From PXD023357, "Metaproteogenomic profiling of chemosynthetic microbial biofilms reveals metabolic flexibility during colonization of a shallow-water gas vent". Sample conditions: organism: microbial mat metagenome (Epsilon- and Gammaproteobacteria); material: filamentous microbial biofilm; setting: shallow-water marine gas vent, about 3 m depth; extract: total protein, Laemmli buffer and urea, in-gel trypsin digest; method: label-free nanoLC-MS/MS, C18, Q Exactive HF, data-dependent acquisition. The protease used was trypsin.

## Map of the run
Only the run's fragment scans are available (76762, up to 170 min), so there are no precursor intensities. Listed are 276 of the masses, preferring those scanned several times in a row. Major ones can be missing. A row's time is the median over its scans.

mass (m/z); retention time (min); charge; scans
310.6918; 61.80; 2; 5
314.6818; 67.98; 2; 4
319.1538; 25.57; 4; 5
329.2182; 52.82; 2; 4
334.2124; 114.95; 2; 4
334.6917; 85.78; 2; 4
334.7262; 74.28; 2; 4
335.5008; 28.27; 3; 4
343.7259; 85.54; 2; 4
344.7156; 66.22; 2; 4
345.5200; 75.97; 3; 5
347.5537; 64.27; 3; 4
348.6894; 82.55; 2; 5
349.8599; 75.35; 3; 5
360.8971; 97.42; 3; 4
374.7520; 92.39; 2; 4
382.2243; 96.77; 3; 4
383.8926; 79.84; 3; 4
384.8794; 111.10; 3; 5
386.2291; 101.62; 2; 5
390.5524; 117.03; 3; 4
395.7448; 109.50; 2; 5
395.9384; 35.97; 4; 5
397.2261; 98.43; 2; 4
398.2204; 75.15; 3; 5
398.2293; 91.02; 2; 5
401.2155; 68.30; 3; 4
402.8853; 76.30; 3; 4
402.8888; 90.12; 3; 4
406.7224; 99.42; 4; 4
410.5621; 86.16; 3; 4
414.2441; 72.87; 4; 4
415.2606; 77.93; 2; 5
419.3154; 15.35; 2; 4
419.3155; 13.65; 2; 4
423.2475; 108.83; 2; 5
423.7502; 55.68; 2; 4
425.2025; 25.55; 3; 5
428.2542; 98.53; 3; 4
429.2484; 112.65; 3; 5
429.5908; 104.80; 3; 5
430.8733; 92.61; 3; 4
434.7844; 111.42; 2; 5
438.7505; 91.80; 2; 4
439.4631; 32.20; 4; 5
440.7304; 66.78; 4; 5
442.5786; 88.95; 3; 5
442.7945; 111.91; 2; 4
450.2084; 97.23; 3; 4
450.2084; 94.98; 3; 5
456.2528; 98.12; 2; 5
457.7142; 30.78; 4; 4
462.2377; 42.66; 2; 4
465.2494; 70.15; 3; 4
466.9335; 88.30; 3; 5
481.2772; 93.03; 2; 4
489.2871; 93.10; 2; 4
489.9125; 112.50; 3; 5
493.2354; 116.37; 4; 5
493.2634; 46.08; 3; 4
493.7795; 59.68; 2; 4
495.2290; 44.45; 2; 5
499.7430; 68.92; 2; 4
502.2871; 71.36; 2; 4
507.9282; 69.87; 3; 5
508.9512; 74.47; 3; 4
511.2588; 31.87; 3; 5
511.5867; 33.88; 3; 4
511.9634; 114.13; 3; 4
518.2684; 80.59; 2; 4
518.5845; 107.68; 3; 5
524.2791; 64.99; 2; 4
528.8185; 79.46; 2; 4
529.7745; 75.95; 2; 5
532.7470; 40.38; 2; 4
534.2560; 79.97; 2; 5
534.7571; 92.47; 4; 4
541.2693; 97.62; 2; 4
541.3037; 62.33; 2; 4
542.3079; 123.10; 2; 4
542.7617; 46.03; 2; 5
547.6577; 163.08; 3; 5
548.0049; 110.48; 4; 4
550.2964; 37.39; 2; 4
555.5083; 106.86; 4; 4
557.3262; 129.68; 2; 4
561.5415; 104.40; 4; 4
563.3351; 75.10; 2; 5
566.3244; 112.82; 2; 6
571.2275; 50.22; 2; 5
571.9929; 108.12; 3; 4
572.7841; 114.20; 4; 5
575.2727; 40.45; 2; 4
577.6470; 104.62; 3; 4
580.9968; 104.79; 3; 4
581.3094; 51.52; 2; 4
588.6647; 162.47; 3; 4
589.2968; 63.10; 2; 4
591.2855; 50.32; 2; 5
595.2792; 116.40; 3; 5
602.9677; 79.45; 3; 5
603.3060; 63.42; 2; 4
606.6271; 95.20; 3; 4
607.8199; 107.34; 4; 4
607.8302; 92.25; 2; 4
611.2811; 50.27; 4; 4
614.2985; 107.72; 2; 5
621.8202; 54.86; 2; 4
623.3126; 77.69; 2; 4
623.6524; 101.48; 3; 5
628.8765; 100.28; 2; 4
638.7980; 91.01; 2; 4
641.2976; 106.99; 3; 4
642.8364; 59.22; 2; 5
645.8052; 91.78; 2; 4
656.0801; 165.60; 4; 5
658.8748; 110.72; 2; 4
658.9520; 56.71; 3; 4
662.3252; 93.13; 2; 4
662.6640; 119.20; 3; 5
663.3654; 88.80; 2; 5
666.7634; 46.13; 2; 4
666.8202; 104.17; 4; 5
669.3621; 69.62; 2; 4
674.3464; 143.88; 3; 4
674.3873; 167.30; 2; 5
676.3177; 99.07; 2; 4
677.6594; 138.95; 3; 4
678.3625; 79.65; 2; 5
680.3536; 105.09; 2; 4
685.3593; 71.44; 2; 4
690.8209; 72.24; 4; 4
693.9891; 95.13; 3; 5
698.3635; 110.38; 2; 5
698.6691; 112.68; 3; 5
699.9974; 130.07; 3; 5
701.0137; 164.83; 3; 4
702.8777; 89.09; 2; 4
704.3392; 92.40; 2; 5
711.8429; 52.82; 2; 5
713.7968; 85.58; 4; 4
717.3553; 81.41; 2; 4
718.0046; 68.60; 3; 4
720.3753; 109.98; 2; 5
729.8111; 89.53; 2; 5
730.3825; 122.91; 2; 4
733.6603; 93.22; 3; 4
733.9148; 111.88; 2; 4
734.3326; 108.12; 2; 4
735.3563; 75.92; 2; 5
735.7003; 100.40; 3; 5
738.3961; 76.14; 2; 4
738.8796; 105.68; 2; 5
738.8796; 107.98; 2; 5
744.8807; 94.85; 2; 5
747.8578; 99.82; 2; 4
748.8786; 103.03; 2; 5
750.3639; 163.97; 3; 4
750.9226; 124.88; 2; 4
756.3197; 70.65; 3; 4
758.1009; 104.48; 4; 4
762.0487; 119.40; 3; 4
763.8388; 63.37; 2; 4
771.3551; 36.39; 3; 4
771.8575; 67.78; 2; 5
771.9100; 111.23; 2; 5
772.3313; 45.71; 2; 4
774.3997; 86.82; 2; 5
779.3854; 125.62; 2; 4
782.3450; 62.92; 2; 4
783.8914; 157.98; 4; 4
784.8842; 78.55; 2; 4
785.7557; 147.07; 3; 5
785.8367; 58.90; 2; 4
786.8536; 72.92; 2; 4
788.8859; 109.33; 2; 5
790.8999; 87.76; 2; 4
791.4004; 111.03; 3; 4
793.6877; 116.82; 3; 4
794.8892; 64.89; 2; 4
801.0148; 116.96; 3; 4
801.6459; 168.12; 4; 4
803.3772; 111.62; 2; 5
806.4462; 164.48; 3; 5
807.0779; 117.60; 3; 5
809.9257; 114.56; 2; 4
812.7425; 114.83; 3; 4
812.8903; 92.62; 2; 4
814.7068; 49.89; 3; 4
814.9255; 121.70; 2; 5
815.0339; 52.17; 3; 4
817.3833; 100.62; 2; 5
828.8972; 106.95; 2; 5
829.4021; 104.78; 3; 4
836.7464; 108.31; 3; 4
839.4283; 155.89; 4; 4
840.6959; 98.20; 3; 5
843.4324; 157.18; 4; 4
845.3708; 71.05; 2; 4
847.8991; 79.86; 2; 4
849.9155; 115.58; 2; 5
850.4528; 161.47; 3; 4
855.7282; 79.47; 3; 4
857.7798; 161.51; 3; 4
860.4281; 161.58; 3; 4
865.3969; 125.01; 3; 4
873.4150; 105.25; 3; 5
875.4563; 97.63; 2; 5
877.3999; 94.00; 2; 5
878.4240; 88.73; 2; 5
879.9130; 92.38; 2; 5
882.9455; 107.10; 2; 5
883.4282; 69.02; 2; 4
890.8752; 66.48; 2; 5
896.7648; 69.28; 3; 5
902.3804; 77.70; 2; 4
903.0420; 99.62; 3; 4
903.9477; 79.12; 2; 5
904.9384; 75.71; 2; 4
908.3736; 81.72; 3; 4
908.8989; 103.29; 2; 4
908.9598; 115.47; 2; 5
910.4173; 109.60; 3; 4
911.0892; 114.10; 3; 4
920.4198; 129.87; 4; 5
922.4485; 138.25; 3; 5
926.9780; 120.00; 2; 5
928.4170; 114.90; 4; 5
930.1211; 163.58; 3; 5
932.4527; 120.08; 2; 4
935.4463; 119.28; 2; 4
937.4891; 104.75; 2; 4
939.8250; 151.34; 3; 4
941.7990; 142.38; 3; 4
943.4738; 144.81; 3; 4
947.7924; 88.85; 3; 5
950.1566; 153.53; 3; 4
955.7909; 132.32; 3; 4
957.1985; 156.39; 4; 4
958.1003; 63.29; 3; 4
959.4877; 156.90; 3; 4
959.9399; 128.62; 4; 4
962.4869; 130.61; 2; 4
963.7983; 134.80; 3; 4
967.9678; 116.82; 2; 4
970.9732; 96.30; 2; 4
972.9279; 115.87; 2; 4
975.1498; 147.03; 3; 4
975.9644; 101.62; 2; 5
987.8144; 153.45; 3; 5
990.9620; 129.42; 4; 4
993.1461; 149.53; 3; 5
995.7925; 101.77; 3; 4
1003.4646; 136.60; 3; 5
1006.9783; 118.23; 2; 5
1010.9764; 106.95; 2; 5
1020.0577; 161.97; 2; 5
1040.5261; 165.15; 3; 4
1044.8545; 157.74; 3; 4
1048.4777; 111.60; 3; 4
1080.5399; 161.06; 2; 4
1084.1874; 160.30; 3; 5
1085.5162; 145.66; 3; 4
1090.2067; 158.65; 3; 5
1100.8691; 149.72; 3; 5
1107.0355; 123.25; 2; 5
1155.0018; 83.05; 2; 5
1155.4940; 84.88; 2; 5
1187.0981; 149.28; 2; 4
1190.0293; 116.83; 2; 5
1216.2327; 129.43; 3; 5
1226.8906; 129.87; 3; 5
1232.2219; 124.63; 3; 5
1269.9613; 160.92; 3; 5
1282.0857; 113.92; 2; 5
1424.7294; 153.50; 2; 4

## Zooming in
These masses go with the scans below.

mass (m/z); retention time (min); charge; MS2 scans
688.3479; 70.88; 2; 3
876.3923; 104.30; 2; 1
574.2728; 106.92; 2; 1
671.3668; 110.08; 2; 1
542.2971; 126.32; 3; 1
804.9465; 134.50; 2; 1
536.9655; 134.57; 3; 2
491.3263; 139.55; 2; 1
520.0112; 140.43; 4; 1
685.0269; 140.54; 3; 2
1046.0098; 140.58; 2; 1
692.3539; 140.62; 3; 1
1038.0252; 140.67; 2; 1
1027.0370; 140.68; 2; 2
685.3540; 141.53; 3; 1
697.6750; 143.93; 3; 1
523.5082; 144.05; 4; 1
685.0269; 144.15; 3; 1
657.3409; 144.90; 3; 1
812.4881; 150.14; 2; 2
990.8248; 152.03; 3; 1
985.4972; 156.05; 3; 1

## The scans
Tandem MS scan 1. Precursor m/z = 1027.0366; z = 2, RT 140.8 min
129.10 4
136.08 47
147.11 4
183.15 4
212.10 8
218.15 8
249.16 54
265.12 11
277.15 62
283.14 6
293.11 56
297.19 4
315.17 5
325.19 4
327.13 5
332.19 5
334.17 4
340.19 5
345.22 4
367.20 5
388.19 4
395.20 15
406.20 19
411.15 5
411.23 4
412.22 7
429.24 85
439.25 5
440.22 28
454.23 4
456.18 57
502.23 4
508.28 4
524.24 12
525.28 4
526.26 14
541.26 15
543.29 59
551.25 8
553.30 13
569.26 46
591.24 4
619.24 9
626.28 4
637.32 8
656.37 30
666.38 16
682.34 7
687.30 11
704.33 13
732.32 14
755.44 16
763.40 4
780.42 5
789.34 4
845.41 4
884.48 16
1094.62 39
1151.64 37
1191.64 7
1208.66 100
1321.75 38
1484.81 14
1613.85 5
Fragment annotation:
  147.11 y1
  218.15 y2
  332.19 y3
  429.24 y4
  543.29 y5
  656.37 y6
  755.44 y7
  884.48 y8
  1094.62 y10
  1151.64 y11
  1208.66 y12
  1321.75 y13
  1484.81 y14
  1613.85 y15
  277.15 b2
  440.22 b3
  569.26 b4
  732.32 b5
  845.41 b6
  129.10 y1-H2O
  315.17 y3-NH3
  411.23 y4-H2O
  526.26 y5-NH3
  1191.64 y12-NH3
  551.25 b4-H2O
  249.16 a2
  412.22 a3
  541.26 a4
  704.33 a5
  212.10 int NP
  265.12 int YE-CO
  283.14 int PNA
  293.11 int YE
  325.19 int INP
  334.17 int YLG
  340.19 int PIE
  388.19 int IYE-H2O
  406.20 int IYE
  439.25 int PIEV
  456.18 int YEY
  666.38 int PIEVIN
  136.08 Y immonium
Putative IDs:
1. YIYEYLGGPIEVINPNAK | 99%

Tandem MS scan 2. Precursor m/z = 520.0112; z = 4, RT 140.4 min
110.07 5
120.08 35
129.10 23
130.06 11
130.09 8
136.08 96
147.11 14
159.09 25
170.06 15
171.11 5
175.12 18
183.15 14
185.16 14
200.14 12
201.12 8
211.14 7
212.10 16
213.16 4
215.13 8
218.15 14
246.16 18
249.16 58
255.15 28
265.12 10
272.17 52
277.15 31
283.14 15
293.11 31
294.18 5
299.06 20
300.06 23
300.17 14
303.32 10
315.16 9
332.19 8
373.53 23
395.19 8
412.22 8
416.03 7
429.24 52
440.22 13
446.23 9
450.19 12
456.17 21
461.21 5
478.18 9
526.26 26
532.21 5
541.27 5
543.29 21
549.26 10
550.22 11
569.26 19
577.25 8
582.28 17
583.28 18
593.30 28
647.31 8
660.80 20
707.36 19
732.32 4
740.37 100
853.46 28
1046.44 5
Relative to scan 1, this peptide measures about 23.96 Da heavier. Recurring here: scan 1's b3, b4, b5, y1, y2, y3, y4 and y5.
Fragment annotation:
  147.11 y1
  218.15 y2
  332.19 y3
  429.24 y4
  215.13 y4²⁺
  543.29 y5
  277.15 b2
  440.22 b3
  569.26 b4
  732.32 b5
  129.10 y1-H2O
  130.09 y1-NH3
  201.12 y2-NH3
  315.16 y3-NH3
  526.26 y5-NH3
  249.16 a2
  412.22 a3
  541.27 a4
  212.10 int GGP
  283.14 int PNA
  456.17 int YEY
  136.08 Y immonium
Putative IDs:
1. YIYEYLGGPIEVINPNAK + an aluminium ion in place of three protons (+23.958 Da) (site open) | 90%

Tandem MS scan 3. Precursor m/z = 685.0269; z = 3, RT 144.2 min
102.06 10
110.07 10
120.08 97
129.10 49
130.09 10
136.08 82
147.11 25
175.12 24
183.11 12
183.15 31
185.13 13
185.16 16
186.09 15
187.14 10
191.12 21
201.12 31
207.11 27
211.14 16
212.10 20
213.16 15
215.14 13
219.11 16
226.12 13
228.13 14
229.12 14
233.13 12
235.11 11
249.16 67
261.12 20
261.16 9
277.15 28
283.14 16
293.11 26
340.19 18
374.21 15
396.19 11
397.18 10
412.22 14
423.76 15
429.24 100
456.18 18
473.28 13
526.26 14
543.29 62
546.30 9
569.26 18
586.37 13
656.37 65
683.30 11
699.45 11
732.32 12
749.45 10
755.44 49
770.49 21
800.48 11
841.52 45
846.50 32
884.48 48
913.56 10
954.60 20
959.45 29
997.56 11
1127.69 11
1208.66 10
The same neutral mass as scan 1, at another charge, but 3 min later. The peaks in common include scan 1's b5, y1, y4, y5, y6, y7, y8 and y12.
Fragment annotation:
  147.11 y1
  429.24 y4
  543.29 y5
  656.37 y6
  755.44 y7
  884.48 y8
  997.56 y9
  1208.66 y12
  277.15 b2
  569.26 b4
  732.32 b5
  959.45 b8
  129.10 y1-H2O
  130.09 y1-NH3
  201.12 y2-NH3
  526.26 y5-NH3
  249.16 a2
  412.22 a3
  183.15 int PI-CO
  185.16 int VI-CO
  186.09 int NA
  211.14 int PI
  212.10 int NP
  213.16 int VI
  228.13 int IN
  229.12 int EV
  283.14 int PNA
  293.11 int YE
  340.19 int PIE
  397.18 int NPNA
  456.18 int YEY
  102.06 E immonium
  136.08 Y immonium
Putative IDs:
1. YIYEYLGGPIEVINPNAK | 99%

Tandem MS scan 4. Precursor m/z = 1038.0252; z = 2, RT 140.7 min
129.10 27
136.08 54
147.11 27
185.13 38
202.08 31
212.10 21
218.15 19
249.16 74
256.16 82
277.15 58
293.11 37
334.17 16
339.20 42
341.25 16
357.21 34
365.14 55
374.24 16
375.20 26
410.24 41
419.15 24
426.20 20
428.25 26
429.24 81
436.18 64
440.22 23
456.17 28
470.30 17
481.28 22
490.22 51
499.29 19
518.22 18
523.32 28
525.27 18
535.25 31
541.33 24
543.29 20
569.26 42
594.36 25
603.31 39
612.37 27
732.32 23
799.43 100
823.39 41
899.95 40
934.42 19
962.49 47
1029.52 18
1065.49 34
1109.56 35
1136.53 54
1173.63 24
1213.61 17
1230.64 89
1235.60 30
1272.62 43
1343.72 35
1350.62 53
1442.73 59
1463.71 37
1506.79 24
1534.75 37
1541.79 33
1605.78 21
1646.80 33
Compared with scan 3, the neutral mass is about 21.98 Da heavier. Recurring here: scan 3's b2, b4, b5, y1, y4 and y5. Shifted by that mass: that scan's y12 to 1230.64.
Fragment annotation:
  147.11 y1
  218.15 y2
  429.24 y4
  543.29 y5
  1173.63 y11
  1230.64 y12
  1343.72 y13
  1506.79 y14
  899.95 y16²⁺
  277.15 b2
  440.22 b3
  569.26 b4
  732.32 b5
  1646.80 b14
  129.10 y1-H2O
  1213.61 y12-NH3
  249.16 a2
  212.10 int GGP
  334.17 int YLG
  456.17 int YEY
  136.08 Y immonium
Putative IDs:
1. YIYEYLGGPIEVINPNAK with a sodium ion in place of a proton (+21.982 Da); the site is not settled | 90%

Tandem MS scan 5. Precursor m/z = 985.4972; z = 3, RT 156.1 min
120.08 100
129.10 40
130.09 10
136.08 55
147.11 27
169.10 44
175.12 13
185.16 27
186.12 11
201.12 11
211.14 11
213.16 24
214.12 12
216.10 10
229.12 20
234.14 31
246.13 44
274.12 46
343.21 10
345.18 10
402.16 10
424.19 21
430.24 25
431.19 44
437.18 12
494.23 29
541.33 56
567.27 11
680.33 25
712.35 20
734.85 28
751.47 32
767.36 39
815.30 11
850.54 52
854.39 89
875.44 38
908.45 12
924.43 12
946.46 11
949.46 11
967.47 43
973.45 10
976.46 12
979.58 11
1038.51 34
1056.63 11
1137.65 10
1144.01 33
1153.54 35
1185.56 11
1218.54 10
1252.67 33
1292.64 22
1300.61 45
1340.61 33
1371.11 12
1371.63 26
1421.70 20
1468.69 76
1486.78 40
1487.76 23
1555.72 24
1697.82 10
Fragment annotation:
  147.11 y1
  234.14 y2
  494.23 y4
  680.33 y6
  767.36 y7
  854.39 y8
  967.47 y9
  1038.51 y10
  1153.54 y11
  1300.61 y12
  1371.63 y13
  1468.69 y14
  734.85 y14²⁺
  1555.72 y15
  541.33 b5
  751.47 b7
  850.54 b8
  979.58 b9
  1137.65 b11
  1252.67 b12
  1486.78 b14
  129.10 y1-H2O
  130.09 y1-NH3
  345.18 y3-H2O
  949.46 y9-H2O
  169.10 int AP
  185.16 int LV-CO
  201.12 int LS
  211.14 int PL
  213.16 int LV
  229.12 int ID
  431.19 int PAFD
  120.08 F immonium
Putative IDs:
1. KIDLAPLVESADFSPAFDALSSSVMESK | 99%

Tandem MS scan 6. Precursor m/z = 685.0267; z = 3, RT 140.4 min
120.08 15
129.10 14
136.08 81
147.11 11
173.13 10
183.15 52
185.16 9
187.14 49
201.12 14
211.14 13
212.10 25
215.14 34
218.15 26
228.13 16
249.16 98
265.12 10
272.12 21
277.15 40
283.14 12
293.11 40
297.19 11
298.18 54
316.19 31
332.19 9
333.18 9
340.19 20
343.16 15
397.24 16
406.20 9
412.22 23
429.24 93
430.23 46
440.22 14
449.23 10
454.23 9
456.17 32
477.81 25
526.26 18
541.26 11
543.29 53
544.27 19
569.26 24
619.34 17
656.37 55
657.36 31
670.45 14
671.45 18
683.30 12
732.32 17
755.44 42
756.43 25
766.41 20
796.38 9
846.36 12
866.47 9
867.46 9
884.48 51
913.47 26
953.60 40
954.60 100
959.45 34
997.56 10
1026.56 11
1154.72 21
Same neutral mass as scan 1, in a different charge state and at about the same time. The peaks in common include that scan's y1, y2, y3, y4, y5, y6, y7 and y8.
Fragment annotation:
  147.11 y1
  218.15 y2
  332.19 y3
  429.24 y4
  543.29 y5
  656.37 y6
  755.44 y7
  884.48 y8
  997.56 y9
  277.15 b2
  440.22 b3
  569.26 b4
  732.32 b5
  959.45 b8
  129.10 y1-H2O
  201.12 y2-NH3
  526.26 y5-NH3
  866.47 y8-H2O
  867.46 y8-NH3
  249.16 a2
  412.22 a3
  541.26 a4
  183.15 int PI-CO
  211.14 int PI
  212.10 int NP
  228.13 int IN
  265.12 int YE-CO
  283.14 int PNA
  293.11 int YE
  340.19 int PIE
  406.20 int IYE
  456.17 int YEY
  136.08 Y immonium
Putative IDs:
1. YIYEYLGGPIEVINPNAK | 99%

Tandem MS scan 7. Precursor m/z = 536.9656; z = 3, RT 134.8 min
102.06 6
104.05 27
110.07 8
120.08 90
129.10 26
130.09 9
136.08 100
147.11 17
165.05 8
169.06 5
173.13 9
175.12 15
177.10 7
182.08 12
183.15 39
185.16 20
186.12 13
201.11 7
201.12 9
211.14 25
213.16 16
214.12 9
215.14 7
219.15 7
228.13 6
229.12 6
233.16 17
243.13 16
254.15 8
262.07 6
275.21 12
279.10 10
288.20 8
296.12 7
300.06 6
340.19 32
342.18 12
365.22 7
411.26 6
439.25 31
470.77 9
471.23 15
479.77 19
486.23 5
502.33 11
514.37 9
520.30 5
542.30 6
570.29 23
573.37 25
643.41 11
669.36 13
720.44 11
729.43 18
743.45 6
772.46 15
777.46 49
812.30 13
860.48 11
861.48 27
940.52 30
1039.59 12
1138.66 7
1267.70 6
Fragment annotation:
  147.11 y1
  275.21 y2
  502.33 y4
  573.37 y5
  720.44 y6
  777.46 y7
  940.52 y8
  470.77 y8²⁺
  1039.59 y9
  520.30 y9²⁺
  1138.66 y10
  1267.70 y11
  342.18 b3
  471.23 b4
  570.29 b5
  669.36 b6
  129.10 y1-H2O
  130.09 y1-NH3
  201.11 a2
  542.30 a5
  183.15 int PL-CO
  201.12 int EV-CO
  211.14 int PL
  215.14 int LE-CO
  228.13 int NL
  229.12 int EV
  243.13 int LE
  340.19 int PLE
  439.25 int PLEV
  102.06 E immonium
  104.05 M immonium
  120.08 F immonium
  136.08 Y immonium
Putative IDs:
1. MPLEVVYGFANLKK | 50%
2. MPIEVVYGFANLKK | 50%

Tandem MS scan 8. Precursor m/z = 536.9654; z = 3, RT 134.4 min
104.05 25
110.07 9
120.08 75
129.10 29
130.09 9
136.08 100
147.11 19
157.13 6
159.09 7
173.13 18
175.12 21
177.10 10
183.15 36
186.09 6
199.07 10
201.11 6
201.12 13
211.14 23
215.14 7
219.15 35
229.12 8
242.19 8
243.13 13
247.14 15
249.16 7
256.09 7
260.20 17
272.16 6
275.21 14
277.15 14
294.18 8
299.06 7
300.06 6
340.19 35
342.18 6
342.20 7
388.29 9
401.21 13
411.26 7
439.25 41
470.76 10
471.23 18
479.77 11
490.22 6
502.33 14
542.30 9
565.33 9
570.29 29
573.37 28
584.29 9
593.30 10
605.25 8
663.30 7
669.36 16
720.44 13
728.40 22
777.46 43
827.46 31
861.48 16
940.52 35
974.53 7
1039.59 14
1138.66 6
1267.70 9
Fragment annotation:
  147.11 y1
  275.21 y2
  388.29 y3
  502.33 y4
  573.37 y5
  720.44 y6
  777.46 y7
  940.52 y8
  470.76 y8²⁺
  1039.59 y9
  1138.66 y10
  1267.70 y11
  342.18 b3
  471.23 b4
  570.29 b5
  669.36 b6
  129.10 y1-H2O
  130.09 y1-NH3
  201.11 a2
  542.30 a5
  183.15 int PL-CO
  186.09 int AN
  201.12 int EV-CO
  211.14 int PL
  215.14 int LE-CO
  229.12 int EV
  242.19 int LK
  243.13 int LE
  340.19 int PLE
  342.20 int LEV
  439.25 int PLEV
  104.05 M immonium
  120.08 F immonium
  136.08 Y immonium
Putative IDs:
1. MPLEVVYGFANLKK | 50%
2. MPIEVVYGFANLKK | 50%
Further peaks fit a co-eluting peptide: VFVYTGLFK (2+, m/z 537.31): b2 247.14, y2 294.18, y5 565.33, y6 728.40, y7 827.46, y8 974.53

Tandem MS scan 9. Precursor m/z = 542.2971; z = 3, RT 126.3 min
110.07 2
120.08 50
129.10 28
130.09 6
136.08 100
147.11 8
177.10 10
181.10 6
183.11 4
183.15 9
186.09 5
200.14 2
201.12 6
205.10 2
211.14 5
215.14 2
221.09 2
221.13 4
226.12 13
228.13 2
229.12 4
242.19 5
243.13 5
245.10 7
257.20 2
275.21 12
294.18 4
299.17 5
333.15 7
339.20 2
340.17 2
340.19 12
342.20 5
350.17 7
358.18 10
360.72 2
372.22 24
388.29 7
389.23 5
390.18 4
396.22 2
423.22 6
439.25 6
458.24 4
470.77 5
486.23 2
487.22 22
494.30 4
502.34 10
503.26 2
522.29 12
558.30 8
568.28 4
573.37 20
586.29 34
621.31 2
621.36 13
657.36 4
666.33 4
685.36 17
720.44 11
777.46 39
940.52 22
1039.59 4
Fragment annotation:
  147.11 y1
  275.21 y2
  388.29 y3
  502.34 y4
  573.37 y5
  720.44 y6
  360.72 y6²⁺
  777.46 y7
  389.23 y7²⁺
  940.52 y8
  470.77 y8²⁺
  1039.59 y9
  245.10 b2
  358.18 b3
  487.22 b4
  586.29 b5
  685.36 b6
  129.10 y1-H2O
  130.09 y1-NH3
  257.20 y2-H2O
  181.10 b2-CH4SO
  294.18 b3-CH4SO
  340.17 b3-H2O
  423.22 b4-CH4SO
  522.29 b5-CH4SO
  568.28 b5-H2O
  621.36 b6-CH4SO
  558.30 a5
  657.36 a6
  177.10 int GF-CO
  183.15 int PL-CO
  186.09 int AN
  200.14 int NL-CO
  201.12 int EV-CO
  205.10 int GF
  211.14 int PL
  215.14 int LE-CO
  221.09 int YG
  228.13 int NL
  229.12 int EV
  242.19 int LK
  243.13 int LE
  299.17 int ANL
  333.15 int FAN
  340.19 int PLE
  342.20 int LEV
  390.18 int GFAN
  439.25 int PLEV
  120.08 F immonium
  136.08 Y immonium
Putative IDs:
1. M[+15.9949]PLEVVYGFANLKK | 50%
2. M[+15.9949]PIEVVYGFANLKK | 50%

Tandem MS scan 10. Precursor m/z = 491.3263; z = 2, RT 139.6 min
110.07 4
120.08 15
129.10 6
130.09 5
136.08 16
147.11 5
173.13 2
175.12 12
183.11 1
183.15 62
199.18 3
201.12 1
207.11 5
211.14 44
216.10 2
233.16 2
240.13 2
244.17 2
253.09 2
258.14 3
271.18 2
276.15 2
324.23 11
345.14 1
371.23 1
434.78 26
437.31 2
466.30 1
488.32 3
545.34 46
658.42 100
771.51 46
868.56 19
Fragment annotation:
  175.12 y1
  488.32 y4
  545.34 y5
  658.42 y6
  771.51 y7
  868.56 y8
  434.78 y8²⁺
  211.14 b2
  324.23 b3
  437.31 b4
  271.18 y2-NH3
  183.15 a2
  173.13 int SI-CO
  183.11 int SI-H2O
  201.12 int SI
  240.13 int LGS-H2O
  258.14 int LGS
  371.23 int ILGS
Putative IDs:
1. IPILGSIIR | 98%

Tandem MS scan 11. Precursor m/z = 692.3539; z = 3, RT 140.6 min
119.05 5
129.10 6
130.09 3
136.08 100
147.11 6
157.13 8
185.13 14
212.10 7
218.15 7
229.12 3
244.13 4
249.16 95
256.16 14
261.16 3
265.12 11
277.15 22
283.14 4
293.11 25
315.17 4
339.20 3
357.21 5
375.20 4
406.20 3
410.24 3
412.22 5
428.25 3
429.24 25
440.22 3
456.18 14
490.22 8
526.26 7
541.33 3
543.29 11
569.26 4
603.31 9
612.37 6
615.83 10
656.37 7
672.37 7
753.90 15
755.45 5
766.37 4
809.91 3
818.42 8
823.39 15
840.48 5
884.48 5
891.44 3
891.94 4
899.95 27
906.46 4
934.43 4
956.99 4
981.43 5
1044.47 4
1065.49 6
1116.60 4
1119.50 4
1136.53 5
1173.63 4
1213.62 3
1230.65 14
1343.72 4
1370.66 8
The same neutral mass as scan 4, at another charge and at about the same time. The peaks in common include scan 4's y1, y2, y4, y5, y11, y12, y13 and y16²⁺.
Fragment annotation:
  147.11 y1
  218.15 y2
  429.24 y4
  543.29 y5
  656.37 y6
  755.45 y7
  906.46 y8
  1116.60 y10
  1173.63 y11
  1230.65 y12
  615.83 y12²⁺
  1343.72 y13
  672.37 y13²⁺
  753.90 y14²⁺
  818.42 y15²⁺
  899.95 y16²⁺
  277.15 b2
  440.22 b3
  569.26 b4
  129.10 y1-H2O
  130.09 y1-NH3
  315.17 y3-NH3
  526.26 y5-NH3
  1213.62 y12-NH3
  809.91 y15-NH3²⁺
  891.44 y16-NH3²⁺
  249.16 a2
  412.22 a3
  212.10 int NP
  265.12 int IE[+21.9819]
  283.14 int PNA
  293.11 int YE
  406.20 int IYE
  456.18 int YEY
  136.08 Y immonium
  891.94 y16-NH3²⁺ iso1
Putative IDs:
1. YIYEYLGGPIEVINPNAK, carrying a sodium ion in place of a proton (+21.982 Da) at an undetermined site | 90%

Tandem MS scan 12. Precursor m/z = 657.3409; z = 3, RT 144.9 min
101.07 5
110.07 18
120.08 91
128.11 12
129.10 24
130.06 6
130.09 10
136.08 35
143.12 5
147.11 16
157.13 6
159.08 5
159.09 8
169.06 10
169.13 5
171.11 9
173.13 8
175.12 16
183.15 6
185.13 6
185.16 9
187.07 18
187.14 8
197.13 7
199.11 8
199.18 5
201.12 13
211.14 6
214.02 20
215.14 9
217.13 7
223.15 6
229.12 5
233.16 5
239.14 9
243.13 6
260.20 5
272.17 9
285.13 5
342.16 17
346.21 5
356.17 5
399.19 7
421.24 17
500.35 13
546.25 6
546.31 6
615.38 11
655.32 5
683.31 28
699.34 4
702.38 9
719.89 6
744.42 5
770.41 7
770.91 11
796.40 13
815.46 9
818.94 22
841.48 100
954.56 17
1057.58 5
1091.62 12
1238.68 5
Fragment annotation:
  175.12 y1
  615.38 y5
  744.42 y6
  841.48 y7
  421.24 y7²⁺
  954.56 y8
  1091.62 y9
  1238.68 y10
  770.41 y13²⁺
  818.94 y14²⁺
  187.07 b2
  169.06 b2-H2O
  159.08 a2
  183.15 int IP-CO
  201.12 int D[+14.0157]V-CO
  211.14 int IP
  229.12 int D[+14.0157]V
  285.13 int FH
  399.19 int PAE[+14.0157]S
  546.25 int PAE[+14.0157]SF
  683.31 int PAE[+14.0157]SFH
  110.07 H immonium
  120.08 F immonium
  770.91 y13²⁺ iso1
Putative IDs:
1. EGFPAE[+14.0157]SFHIPED[+14.0157]VLVR | 85%
2. other | 15%

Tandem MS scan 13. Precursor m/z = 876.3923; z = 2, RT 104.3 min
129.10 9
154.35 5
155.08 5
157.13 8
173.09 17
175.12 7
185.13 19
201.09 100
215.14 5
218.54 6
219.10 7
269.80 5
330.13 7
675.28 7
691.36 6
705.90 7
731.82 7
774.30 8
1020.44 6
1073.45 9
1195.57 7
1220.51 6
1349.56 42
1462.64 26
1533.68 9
Fragment annotation:
  219.10 y2
  201.09 b2
  330.13 b3
  774.30 b7
  1073.45 b10
  1220.51 b11
  1349.56 b12
  675.28 b12²⁺
  1462.64 b13
  731.82 b13²⁺
  1533.68 b14
  173.09 a2
  157.13 int LA-CO
  185.13 int LA
Putative IDs:
1. AEEYGSHPTTFELAEA | 99%

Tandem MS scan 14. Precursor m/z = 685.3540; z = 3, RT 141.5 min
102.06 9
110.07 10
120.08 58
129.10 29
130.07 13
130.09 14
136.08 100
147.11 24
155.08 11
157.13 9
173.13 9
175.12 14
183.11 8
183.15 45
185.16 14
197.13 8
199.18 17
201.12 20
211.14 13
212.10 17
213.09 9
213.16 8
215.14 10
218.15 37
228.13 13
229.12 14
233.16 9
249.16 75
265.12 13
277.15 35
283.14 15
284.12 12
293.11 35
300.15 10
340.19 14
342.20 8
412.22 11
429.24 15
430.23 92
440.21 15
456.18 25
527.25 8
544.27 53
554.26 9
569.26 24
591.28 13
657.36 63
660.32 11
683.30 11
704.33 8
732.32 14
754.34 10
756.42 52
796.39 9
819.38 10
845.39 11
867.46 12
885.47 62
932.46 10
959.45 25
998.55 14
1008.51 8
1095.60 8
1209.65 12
Relative to scan 3, the neutral mass is about 0.98 Da heavier. Recurring here: that scan's b2, b4, b5, b8 and y1. Moved by the same mass: that scan's y4 to 430.23, y5 to 544.27, y6 to 657.36, y7 to 756.42, y8 to 885.47.
Fragment annotation:
  147.11 y1
  218.15 y2
  430.23 y4
  544.27 y5
  657.36 y6
  756.42 y7
  885.47 y8
  998.55 y9
  1095.60 y10
  1209.65 y12
  277.15 b2
  440.21 b3
  569.26 b4
  732.32 b5
  959.45 b8
  129.10 y1-H2O
  130.09 y1-NH3
  201.12 y2-NH3
  527.25 y5-NH3
  867.46 y8-H2O
  249.16 a2
  412.22 a3
  704.33 a5
  155.08 int GP
  183.15 int PI-CO
  185.16 int VI-CO
  211.14 int PI
  212.10 int NP
  213.09 int PN[+0.9840]
  213.16 int VI
  228.13 int IN
  229.12 int EV
  265.12 int YE-CO
  284.12 int PN[+0.9840]A
  293.11 int YE
  340.19 int PIE
  342.20 int IEV
  456.18 int YEY
  102.06 E immonium
  136.08 Y immonium
Putative IDs:
1. YIYEYLGGPIEVINPN[+0.9840]AK | 95%

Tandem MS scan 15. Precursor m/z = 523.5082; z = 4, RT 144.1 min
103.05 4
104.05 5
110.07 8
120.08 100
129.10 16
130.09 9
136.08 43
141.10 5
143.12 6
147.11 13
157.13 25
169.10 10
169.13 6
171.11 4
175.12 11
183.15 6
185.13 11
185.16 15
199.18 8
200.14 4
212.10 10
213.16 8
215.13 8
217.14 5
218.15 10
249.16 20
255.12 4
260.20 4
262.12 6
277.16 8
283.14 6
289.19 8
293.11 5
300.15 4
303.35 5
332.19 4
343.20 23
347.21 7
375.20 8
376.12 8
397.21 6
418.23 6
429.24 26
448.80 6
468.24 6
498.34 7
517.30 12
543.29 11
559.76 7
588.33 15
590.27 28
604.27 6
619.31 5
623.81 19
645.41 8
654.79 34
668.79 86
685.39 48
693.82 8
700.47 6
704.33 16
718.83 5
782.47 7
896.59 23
Fragment annotation:
  147.11 y1
  218.15 y2
  332.19 y3
  429.24 y4
  215.13 y4²⁺
  543.29 y5
  623.81 y12²⁺
  277.16 b2
  129.10 y1-H2O
  130.09 y1-NH3
  200.14 y2-H2O
  249.16 a2
  136.08 Y immonium
Putative IDs:
1. YIYEYLGGPIEVINPNAK + a calcium ion in place of two protons (+37.947 Da) (site open) | 40%
2. other | 60%

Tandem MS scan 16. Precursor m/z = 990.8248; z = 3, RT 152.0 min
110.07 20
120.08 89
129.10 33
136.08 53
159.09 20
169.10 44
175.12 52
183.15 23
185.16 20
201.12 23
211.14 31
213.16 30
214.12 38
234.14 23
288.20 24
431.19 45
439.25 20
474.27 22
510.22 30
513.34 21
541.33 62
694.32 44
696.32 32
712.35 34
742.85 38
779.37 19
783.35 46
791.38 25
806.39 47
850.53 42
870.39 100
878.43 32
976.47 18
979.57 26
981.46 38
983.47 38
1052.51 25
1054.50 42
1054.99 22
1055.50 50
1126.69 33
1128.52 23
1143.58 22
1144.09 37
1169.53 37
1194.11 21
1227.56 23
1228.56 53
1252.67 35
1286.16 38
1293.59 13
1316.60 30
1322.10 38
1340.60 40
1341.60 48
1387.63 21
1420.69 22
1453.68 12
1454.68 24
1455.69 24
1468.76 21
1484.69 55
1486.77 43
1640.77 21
Relative to scan 5, the neutral mass is about 15.98 Da heavier. The peaks in common include that scan's b5, b8, b9, b12, b14 and y2. Shifted by that mass: scan 5's y4 to 510.22, y6 to 696.32, y7 to 783.35, y8 to 870.39, y9 to 983.47.
Fragment annotation:
  234.14 y2
  510.22 y4
  696.32 y6
  783.35 y7
  870.39 y8
  983.47 y9
  1054.50 y10
  1169.53 y11
  1316.60 y12
  1387.63 y13
  694.32 y13²⁺
  1484.69 y14
  742.85 y14²⁺
  541.33 b5
  850.53 b8
  979.57 b9
  1252.67 b12
  1486.77 b14
  129.10 y1-H2O
  806.39 y8-CH4SO
  1420.69 y14-CH4SO
  1468.76 b14-H2O
  513.34 a5
  431.19 int PAFD
  439.25 int PLVE
  120.08 F immonium
  1055.50 y10 iso1
Putative IDs:
1. KIDLAPLVESADFSPAFDALSSSVM[+15.9949]ESK | 99%
Further peaks fit a co-eluting peptide: VNNGEAEFFPSHWINSYNAWMGELR (3+, m/z 990.12): y1 175.12, b2 214.12, y2 288.20, y4 474.27, y6 791.38, y8 976.47, y11 1340.60, y12 1453.68

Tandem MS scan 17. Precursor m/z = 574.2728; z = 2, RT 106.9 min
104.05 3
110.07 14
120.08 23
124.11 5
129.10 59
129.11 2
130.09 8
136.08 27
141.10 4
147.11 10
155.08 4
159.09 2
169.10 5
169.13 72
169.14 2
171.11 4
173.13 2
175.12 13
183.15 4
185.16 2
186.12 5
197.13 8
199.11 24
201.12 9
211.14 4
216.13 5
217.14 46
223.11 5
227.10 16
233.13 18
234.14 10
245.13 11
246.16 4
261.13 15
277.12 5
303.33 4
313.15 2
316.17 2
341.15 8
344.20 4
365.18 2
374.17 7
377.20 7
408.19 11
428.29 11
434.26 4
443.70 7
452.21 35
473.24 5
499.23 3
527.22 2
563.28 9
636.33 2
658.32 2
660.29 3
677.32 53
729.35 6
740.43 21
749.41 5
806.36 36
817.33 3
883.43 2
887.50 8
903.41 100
Fragment annotation:
  175.12 y1
  246.16 y2
  377.20 y3
  563.28 y4
  677.32 y5
  806.36 y6
  903.41 y7
  452.21 y7²⁺
  245.13 b2
  660.29 y5-NH3
  443.70 y7-NH3²⁺
  217.14 a2
  199.11 int PE-CO
  227.10 int PE
  341.15 int PEN
  527.22 int PENW
  104.05 M immonium
  159.09 W immonium
Putative IDs:
1. LMPENWMAR | 99%

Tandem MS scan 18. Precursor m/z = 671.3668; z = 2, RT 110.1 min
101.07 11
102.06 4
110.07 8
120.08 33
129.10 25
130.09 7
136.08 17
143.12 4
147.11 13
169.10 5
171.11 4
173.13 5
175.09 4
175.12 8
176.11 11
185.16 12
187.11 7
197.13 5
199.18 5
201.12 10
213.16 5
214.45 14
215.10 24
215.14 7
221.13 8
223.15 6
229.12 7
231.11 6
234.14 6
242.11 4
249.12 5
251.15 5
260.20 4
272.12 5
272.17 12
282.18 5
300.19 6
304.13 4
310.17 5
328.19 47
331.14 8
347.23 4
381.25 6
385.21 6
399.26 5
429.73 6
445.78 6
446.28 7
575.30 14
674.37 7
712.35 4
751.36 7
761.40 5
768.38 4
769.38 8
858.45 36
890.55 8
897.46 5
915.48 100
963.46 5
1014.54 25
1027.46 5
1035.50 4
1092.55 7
Fragment annotation:
  147.11 y1
  260.20 y2
  575.30 y5
  674.37 y6
  761.40 y7
  858.45 y8
  429.73 y8²⁺
  915.48 y9
  1014.54 y10
  215.10 b2
  328.19 b3
  129.10 y1-H2O
  130.09 y1-NH3
  897.46 y9-H2O
  310.17 b3-H2O
  187.11 a2
  300.19 a3
  185.16 int LV-CO
  201.12 int DL-CO
  213.16 int LV
  229.12 int DL
  242.11 int GPS
  385.21 int DLVG
  102.06 E immonium
Putative IDs:
1. VDLVGPSVGEELK | 99%

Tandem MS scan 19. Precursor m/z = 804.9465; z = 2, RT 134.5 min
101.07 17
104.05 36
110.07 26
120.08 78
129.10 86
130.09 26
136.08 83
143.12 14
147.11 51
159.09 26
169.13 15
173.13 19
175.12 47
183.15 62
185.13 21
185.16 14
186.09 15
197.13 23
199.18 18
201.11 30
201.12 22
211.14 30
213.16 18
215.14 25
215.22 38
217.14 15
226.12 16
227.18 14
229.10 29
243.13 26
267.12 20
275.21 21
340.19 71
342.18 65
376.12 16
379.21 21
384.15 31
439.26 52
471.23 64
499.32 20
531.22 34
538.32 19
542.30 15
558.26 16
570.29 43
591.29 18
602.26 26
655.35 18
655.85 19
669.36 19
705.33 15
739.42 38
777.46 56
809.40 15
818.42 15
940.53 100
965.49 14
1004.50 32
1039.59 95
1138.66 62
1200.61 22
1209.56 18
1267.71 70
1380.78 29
Fragment annotation:
  147.11 y1
  275.21 y2
  777.46 y7
  940.53 y8
  1039.59 y9
  1138.66 y10
  1267.71 y11
  1380.78 y12
  739.42 y13²⁺
  229.10 b2
  342.18 b3
  471.23 b4
  570.29 b5
  669.36 b6
  129.10 y1-H2O
  130.09 y1-NH3
  201.11 a2
  542.30 a5
  183.15 int PL-CO
  186.09 int AN
  211.14 int PL
  215.14 int LE-CO
  243.13 int LE
  340.19 int PLE
  439.26 int PLEV
  538.32 int PLEVV
  104.05 M immonium
  120.08 F immonium
  136.08 Y immonium
Putative IDs:
1. MPLEVVYGFANLKK | 50%
2. MPIEVVYGFANLKK | 50%

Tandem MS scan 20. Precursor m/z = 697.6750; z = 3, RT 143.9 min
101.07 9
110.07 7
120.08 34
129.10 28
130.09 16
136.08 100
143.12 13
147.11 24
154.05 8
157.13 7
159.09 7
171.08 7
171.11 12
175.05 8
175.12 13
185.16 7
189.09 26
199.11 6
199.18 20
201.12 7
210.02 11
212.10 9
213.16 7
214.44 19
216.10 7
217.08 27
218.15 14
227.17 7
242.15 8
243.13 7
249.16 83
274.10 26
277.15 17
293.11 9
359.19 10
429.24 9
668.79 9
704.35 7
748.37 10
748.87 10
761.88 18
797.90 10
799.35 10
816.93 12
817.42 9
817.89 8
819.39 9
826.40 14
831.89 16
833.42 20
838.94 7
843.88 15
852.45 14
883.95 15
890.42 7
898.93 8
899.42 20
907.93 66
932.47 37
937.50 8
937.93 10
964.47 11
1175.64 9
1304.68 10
Fragment annotation:
  147.11 y1
  218.15 y2
  429.24 y4
  761.88 y14²⁺
  826.40 y15²⁺
  907.93 y16²⁺
  964.47 y17²⁺
  277.15 b2
  129.10 y1-H2O
  130.09 y1-NH3
  201.12 y2-NH3
  817.89 y15-NH3²⁺
  898.93 y16-H2O²⁺
  899.42 y16-NH3²⁺
  249.16 a2
  143.12 int LG-CO
  171.11 int LG
  185.16 int VI-CO
  212.10 int NP
  213.16 int VI
  293.11 int YE
  136.08 Y immonium
Putative IDs:
1. YIYEYLGGPIEVINPNAK, carrying a calcium ion in place of two protons (+37.947 Da) at an undetermined site | 40%
2. other | 60%

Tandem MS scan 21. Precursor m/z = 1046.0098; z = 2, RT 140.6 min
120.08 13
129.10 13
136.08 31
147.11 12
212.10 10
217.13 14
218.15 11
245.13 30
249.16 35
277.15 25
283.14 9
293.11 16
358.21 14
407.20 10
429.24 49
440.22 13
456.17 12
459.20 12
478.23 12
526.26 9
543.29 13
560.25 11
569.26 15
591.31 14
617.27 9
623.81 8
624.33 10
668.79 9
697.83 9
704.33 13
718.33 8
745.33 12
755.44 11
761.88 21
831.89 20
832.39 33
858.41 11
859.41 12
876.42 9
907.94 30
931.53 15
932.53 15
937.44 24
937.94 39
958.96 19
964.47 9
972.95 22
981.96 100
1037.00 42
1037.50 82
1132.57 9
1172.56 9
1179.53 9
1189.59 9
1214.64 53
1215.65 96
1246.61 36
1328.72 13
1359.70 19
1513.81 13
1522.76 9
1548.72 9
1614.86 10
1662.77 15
Compared with scan 3, this peptide measures about 37.95 Da heavier. Recurring here: that scan's b2, b4, y1, y4, y5 and y7. Moved by the same mass: that scan's y12 to 1246.61.
Fragment annotation:
  147.11 y1
  218.15 y2
  429.24 y4
  543.29 y5
  755.44 y7
  1132.57 y10
  1189.59 y11
  1246.61 y12
  623.81 y12²⁺
  1359.70 y13
  1522.76 y14
  761.88 y14²⁺
  907.94 y16²⁺
  277.15 b2
  440.22 b3
  569.26 b4
  1548.72 b13
  1662.77 b14
  129.10 y1-H2O
  526.26 y5-NH3
  1172.56 y11-NH3
  249.16 a2
  1037.00 prec-H2O²⁺
  1037.50 prec-NH3²⁺
  212.10 int NP
  283.14 int PNA
  293.11 int YE
  456.17 int YEY
  704.33 int PIE[+37.9469]VIN
  136.08 Y immonium
Putative IDs:
1. YIYEYLGGPIEVINPNAK and a calcium ion in place of two protons (+37.947 Da), position not fixed by the fragments | 90%

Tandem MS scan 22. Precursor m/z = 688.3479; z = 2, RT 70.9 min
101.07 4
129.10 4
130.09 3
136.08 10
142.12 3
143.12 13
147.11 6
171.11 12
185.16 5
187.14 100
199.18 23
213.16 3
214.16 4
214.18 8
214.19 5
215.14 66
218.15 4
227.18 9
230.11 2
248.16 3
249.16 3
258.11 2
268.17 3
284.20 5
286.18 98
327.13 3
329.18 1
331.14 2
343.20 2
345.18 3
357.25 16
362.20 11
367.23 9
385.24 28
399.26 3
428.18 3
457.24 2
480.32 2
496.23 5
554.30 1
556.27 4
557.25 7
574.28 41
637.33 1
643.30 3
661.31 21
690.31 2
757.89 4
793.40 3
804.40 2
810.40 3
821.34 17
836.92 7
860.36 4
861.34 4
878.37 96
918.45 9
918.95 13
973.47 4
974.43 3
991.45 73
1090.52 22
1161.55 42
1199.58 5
Fragment annotation:
  147.11 y1
  248.16 y2
  574.28 y5
  661.31 y6
  821.34 y7
  878.37 y8
  1090.52 y10
  1161.55 y11
  215.14 b2
  286.18 b3
  399.26 b4
  129.10 y1-H2O
  130.09 y1-NH3
  345.18 y3-H2O
  556.27 y5-H2O
  557.25 y5-NH3
  643.30 y6-H2O
  860.36 y8-H2O
  861.34 y8-NH3
  268.17 b3-H2O
  480.32 b5-H2O
  187.14 a2
  185.16 int IV-CO
  213.16 int IV
  284.20 int AIV
  327.13 int PND
  428.18 int PNDT
Putative IDs:
1. TIAIVGC[+57.0215]SPNDTK | 98%

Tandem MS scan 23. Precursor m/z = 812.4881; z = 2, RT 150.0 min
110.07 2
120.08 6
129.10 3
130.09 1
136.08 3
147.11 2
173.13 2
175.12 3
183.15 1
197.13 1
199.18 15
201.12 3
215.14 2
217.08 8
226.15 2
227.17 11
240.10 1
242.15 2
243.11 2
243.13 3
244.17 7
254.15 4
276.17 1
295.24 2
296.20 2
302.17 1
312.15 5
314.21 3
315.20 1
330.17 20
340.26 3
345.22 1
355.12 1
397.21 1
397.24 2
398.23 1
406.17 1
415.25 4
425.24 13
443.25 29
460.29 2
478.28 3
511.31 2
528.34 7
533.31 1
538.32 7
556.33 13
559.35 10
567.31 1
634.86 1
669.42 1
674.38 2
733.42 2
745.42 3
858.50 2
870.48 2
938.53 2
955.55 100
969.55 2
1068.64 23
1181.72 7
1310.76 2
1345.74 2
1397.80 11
Fragment annotation:
  175.12 y1
  276.17 y2
  460.29 y4
  559.35 y5
  674.38 y6
  745.42 y7
  858.50 y8
  955.55 y9
  478.28 y9²⁺
  1068.64 y10
  1181.72 y11
  1310.76 y12
  1397.80 y13
  227.17 b2
  314.21 b3
  443.25 b4
  556.33 b5
  669.42 b6
  938.53 y9-NH3
  296.20 b3-H2O
  425.24 b4-H2O
  538.32 b5-H2O
  199.18 a2
  415.25 a4
  528.34 a5
  173.13 int IS-CO
  197.13 int IT-H2O
  201.12 int IS
  215.14 int IT
  217.08 int SE
  243.13 int EI
  312.15 int ISE-H2O
  330.17 int ISE
  397.21 int PLAD
  567.31 int PLADVA
Putative IDs:
1. LISEIIPLADVAITR | 99%

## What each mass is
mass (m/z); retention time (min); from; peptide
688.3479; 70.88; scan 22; TIAIVGC[+57.0215]SPNDTK
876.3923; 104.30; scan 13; AEEYGSHPTTFELAEA
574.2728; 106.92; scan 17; LMPENWMAR
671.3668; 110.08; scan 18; VDLVGPSVGEELK
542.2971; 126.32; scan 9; M[+15.9949]PLEVVYGFANLKK (I or L uncertain)
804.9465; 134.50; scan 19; MPLEVVYGFANLKK (I or L uncertain)
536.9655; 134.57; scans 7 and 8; MPLEVVYGFANLKK (I or L uncertain)
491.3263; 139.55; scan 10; IPILGSIIR
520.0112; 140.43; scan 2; YIYEYLGGPIEVINPNAK plus an aluminium ion in place of three protons (+23.958 Da), site not determined
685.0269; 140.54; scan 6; YIYEYLGGPIEVINPNAK
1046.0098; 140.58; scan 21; YIYEYLGGPIEVINPNAK plus a calcium ion in place of two protons (+37.947 Da), site not determined
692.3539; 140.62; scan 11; YIYEYLGGPIEVINPNAK plus a sodium ion in place of a proton (+21.982 Da), site not determined
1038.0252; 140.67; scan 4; YIYEYLGGPIEVINPNAK, carrying a sodium ion in place of a proton (+21.982 Da) at an undetermined site
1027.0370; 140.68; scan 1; YIYEYLGGPIEVINPNAK
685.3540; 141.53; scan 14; YIYEYLGGPIEVINPN[+0.9840]AK
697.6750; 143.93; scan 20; YIYEYLGGPIEVINPNAK + a calcium ion in place of two protons (+37.947 Da) (site open) (only a guess)
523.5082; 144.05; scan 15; YIYEYLGGPIEVINPNAK and a calcium ion in place of two protons (+37.947 Da), position not fixed by the fragments (only a guess)
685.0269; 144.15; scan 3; YIYEYLGGPIEVINPNAK
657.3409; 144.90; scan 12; EGFPAE[+14.0157]SFHIPED[+14.0157]VLVR
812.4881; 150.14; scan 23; LISEIIPLADVAITR
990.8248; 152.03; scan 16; KIDLAPLVESADFSPAFDALSSSVM[+15.9949]ESK
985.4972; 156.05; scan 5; KIDLAPLVESADFSPAFDALSSSVMESK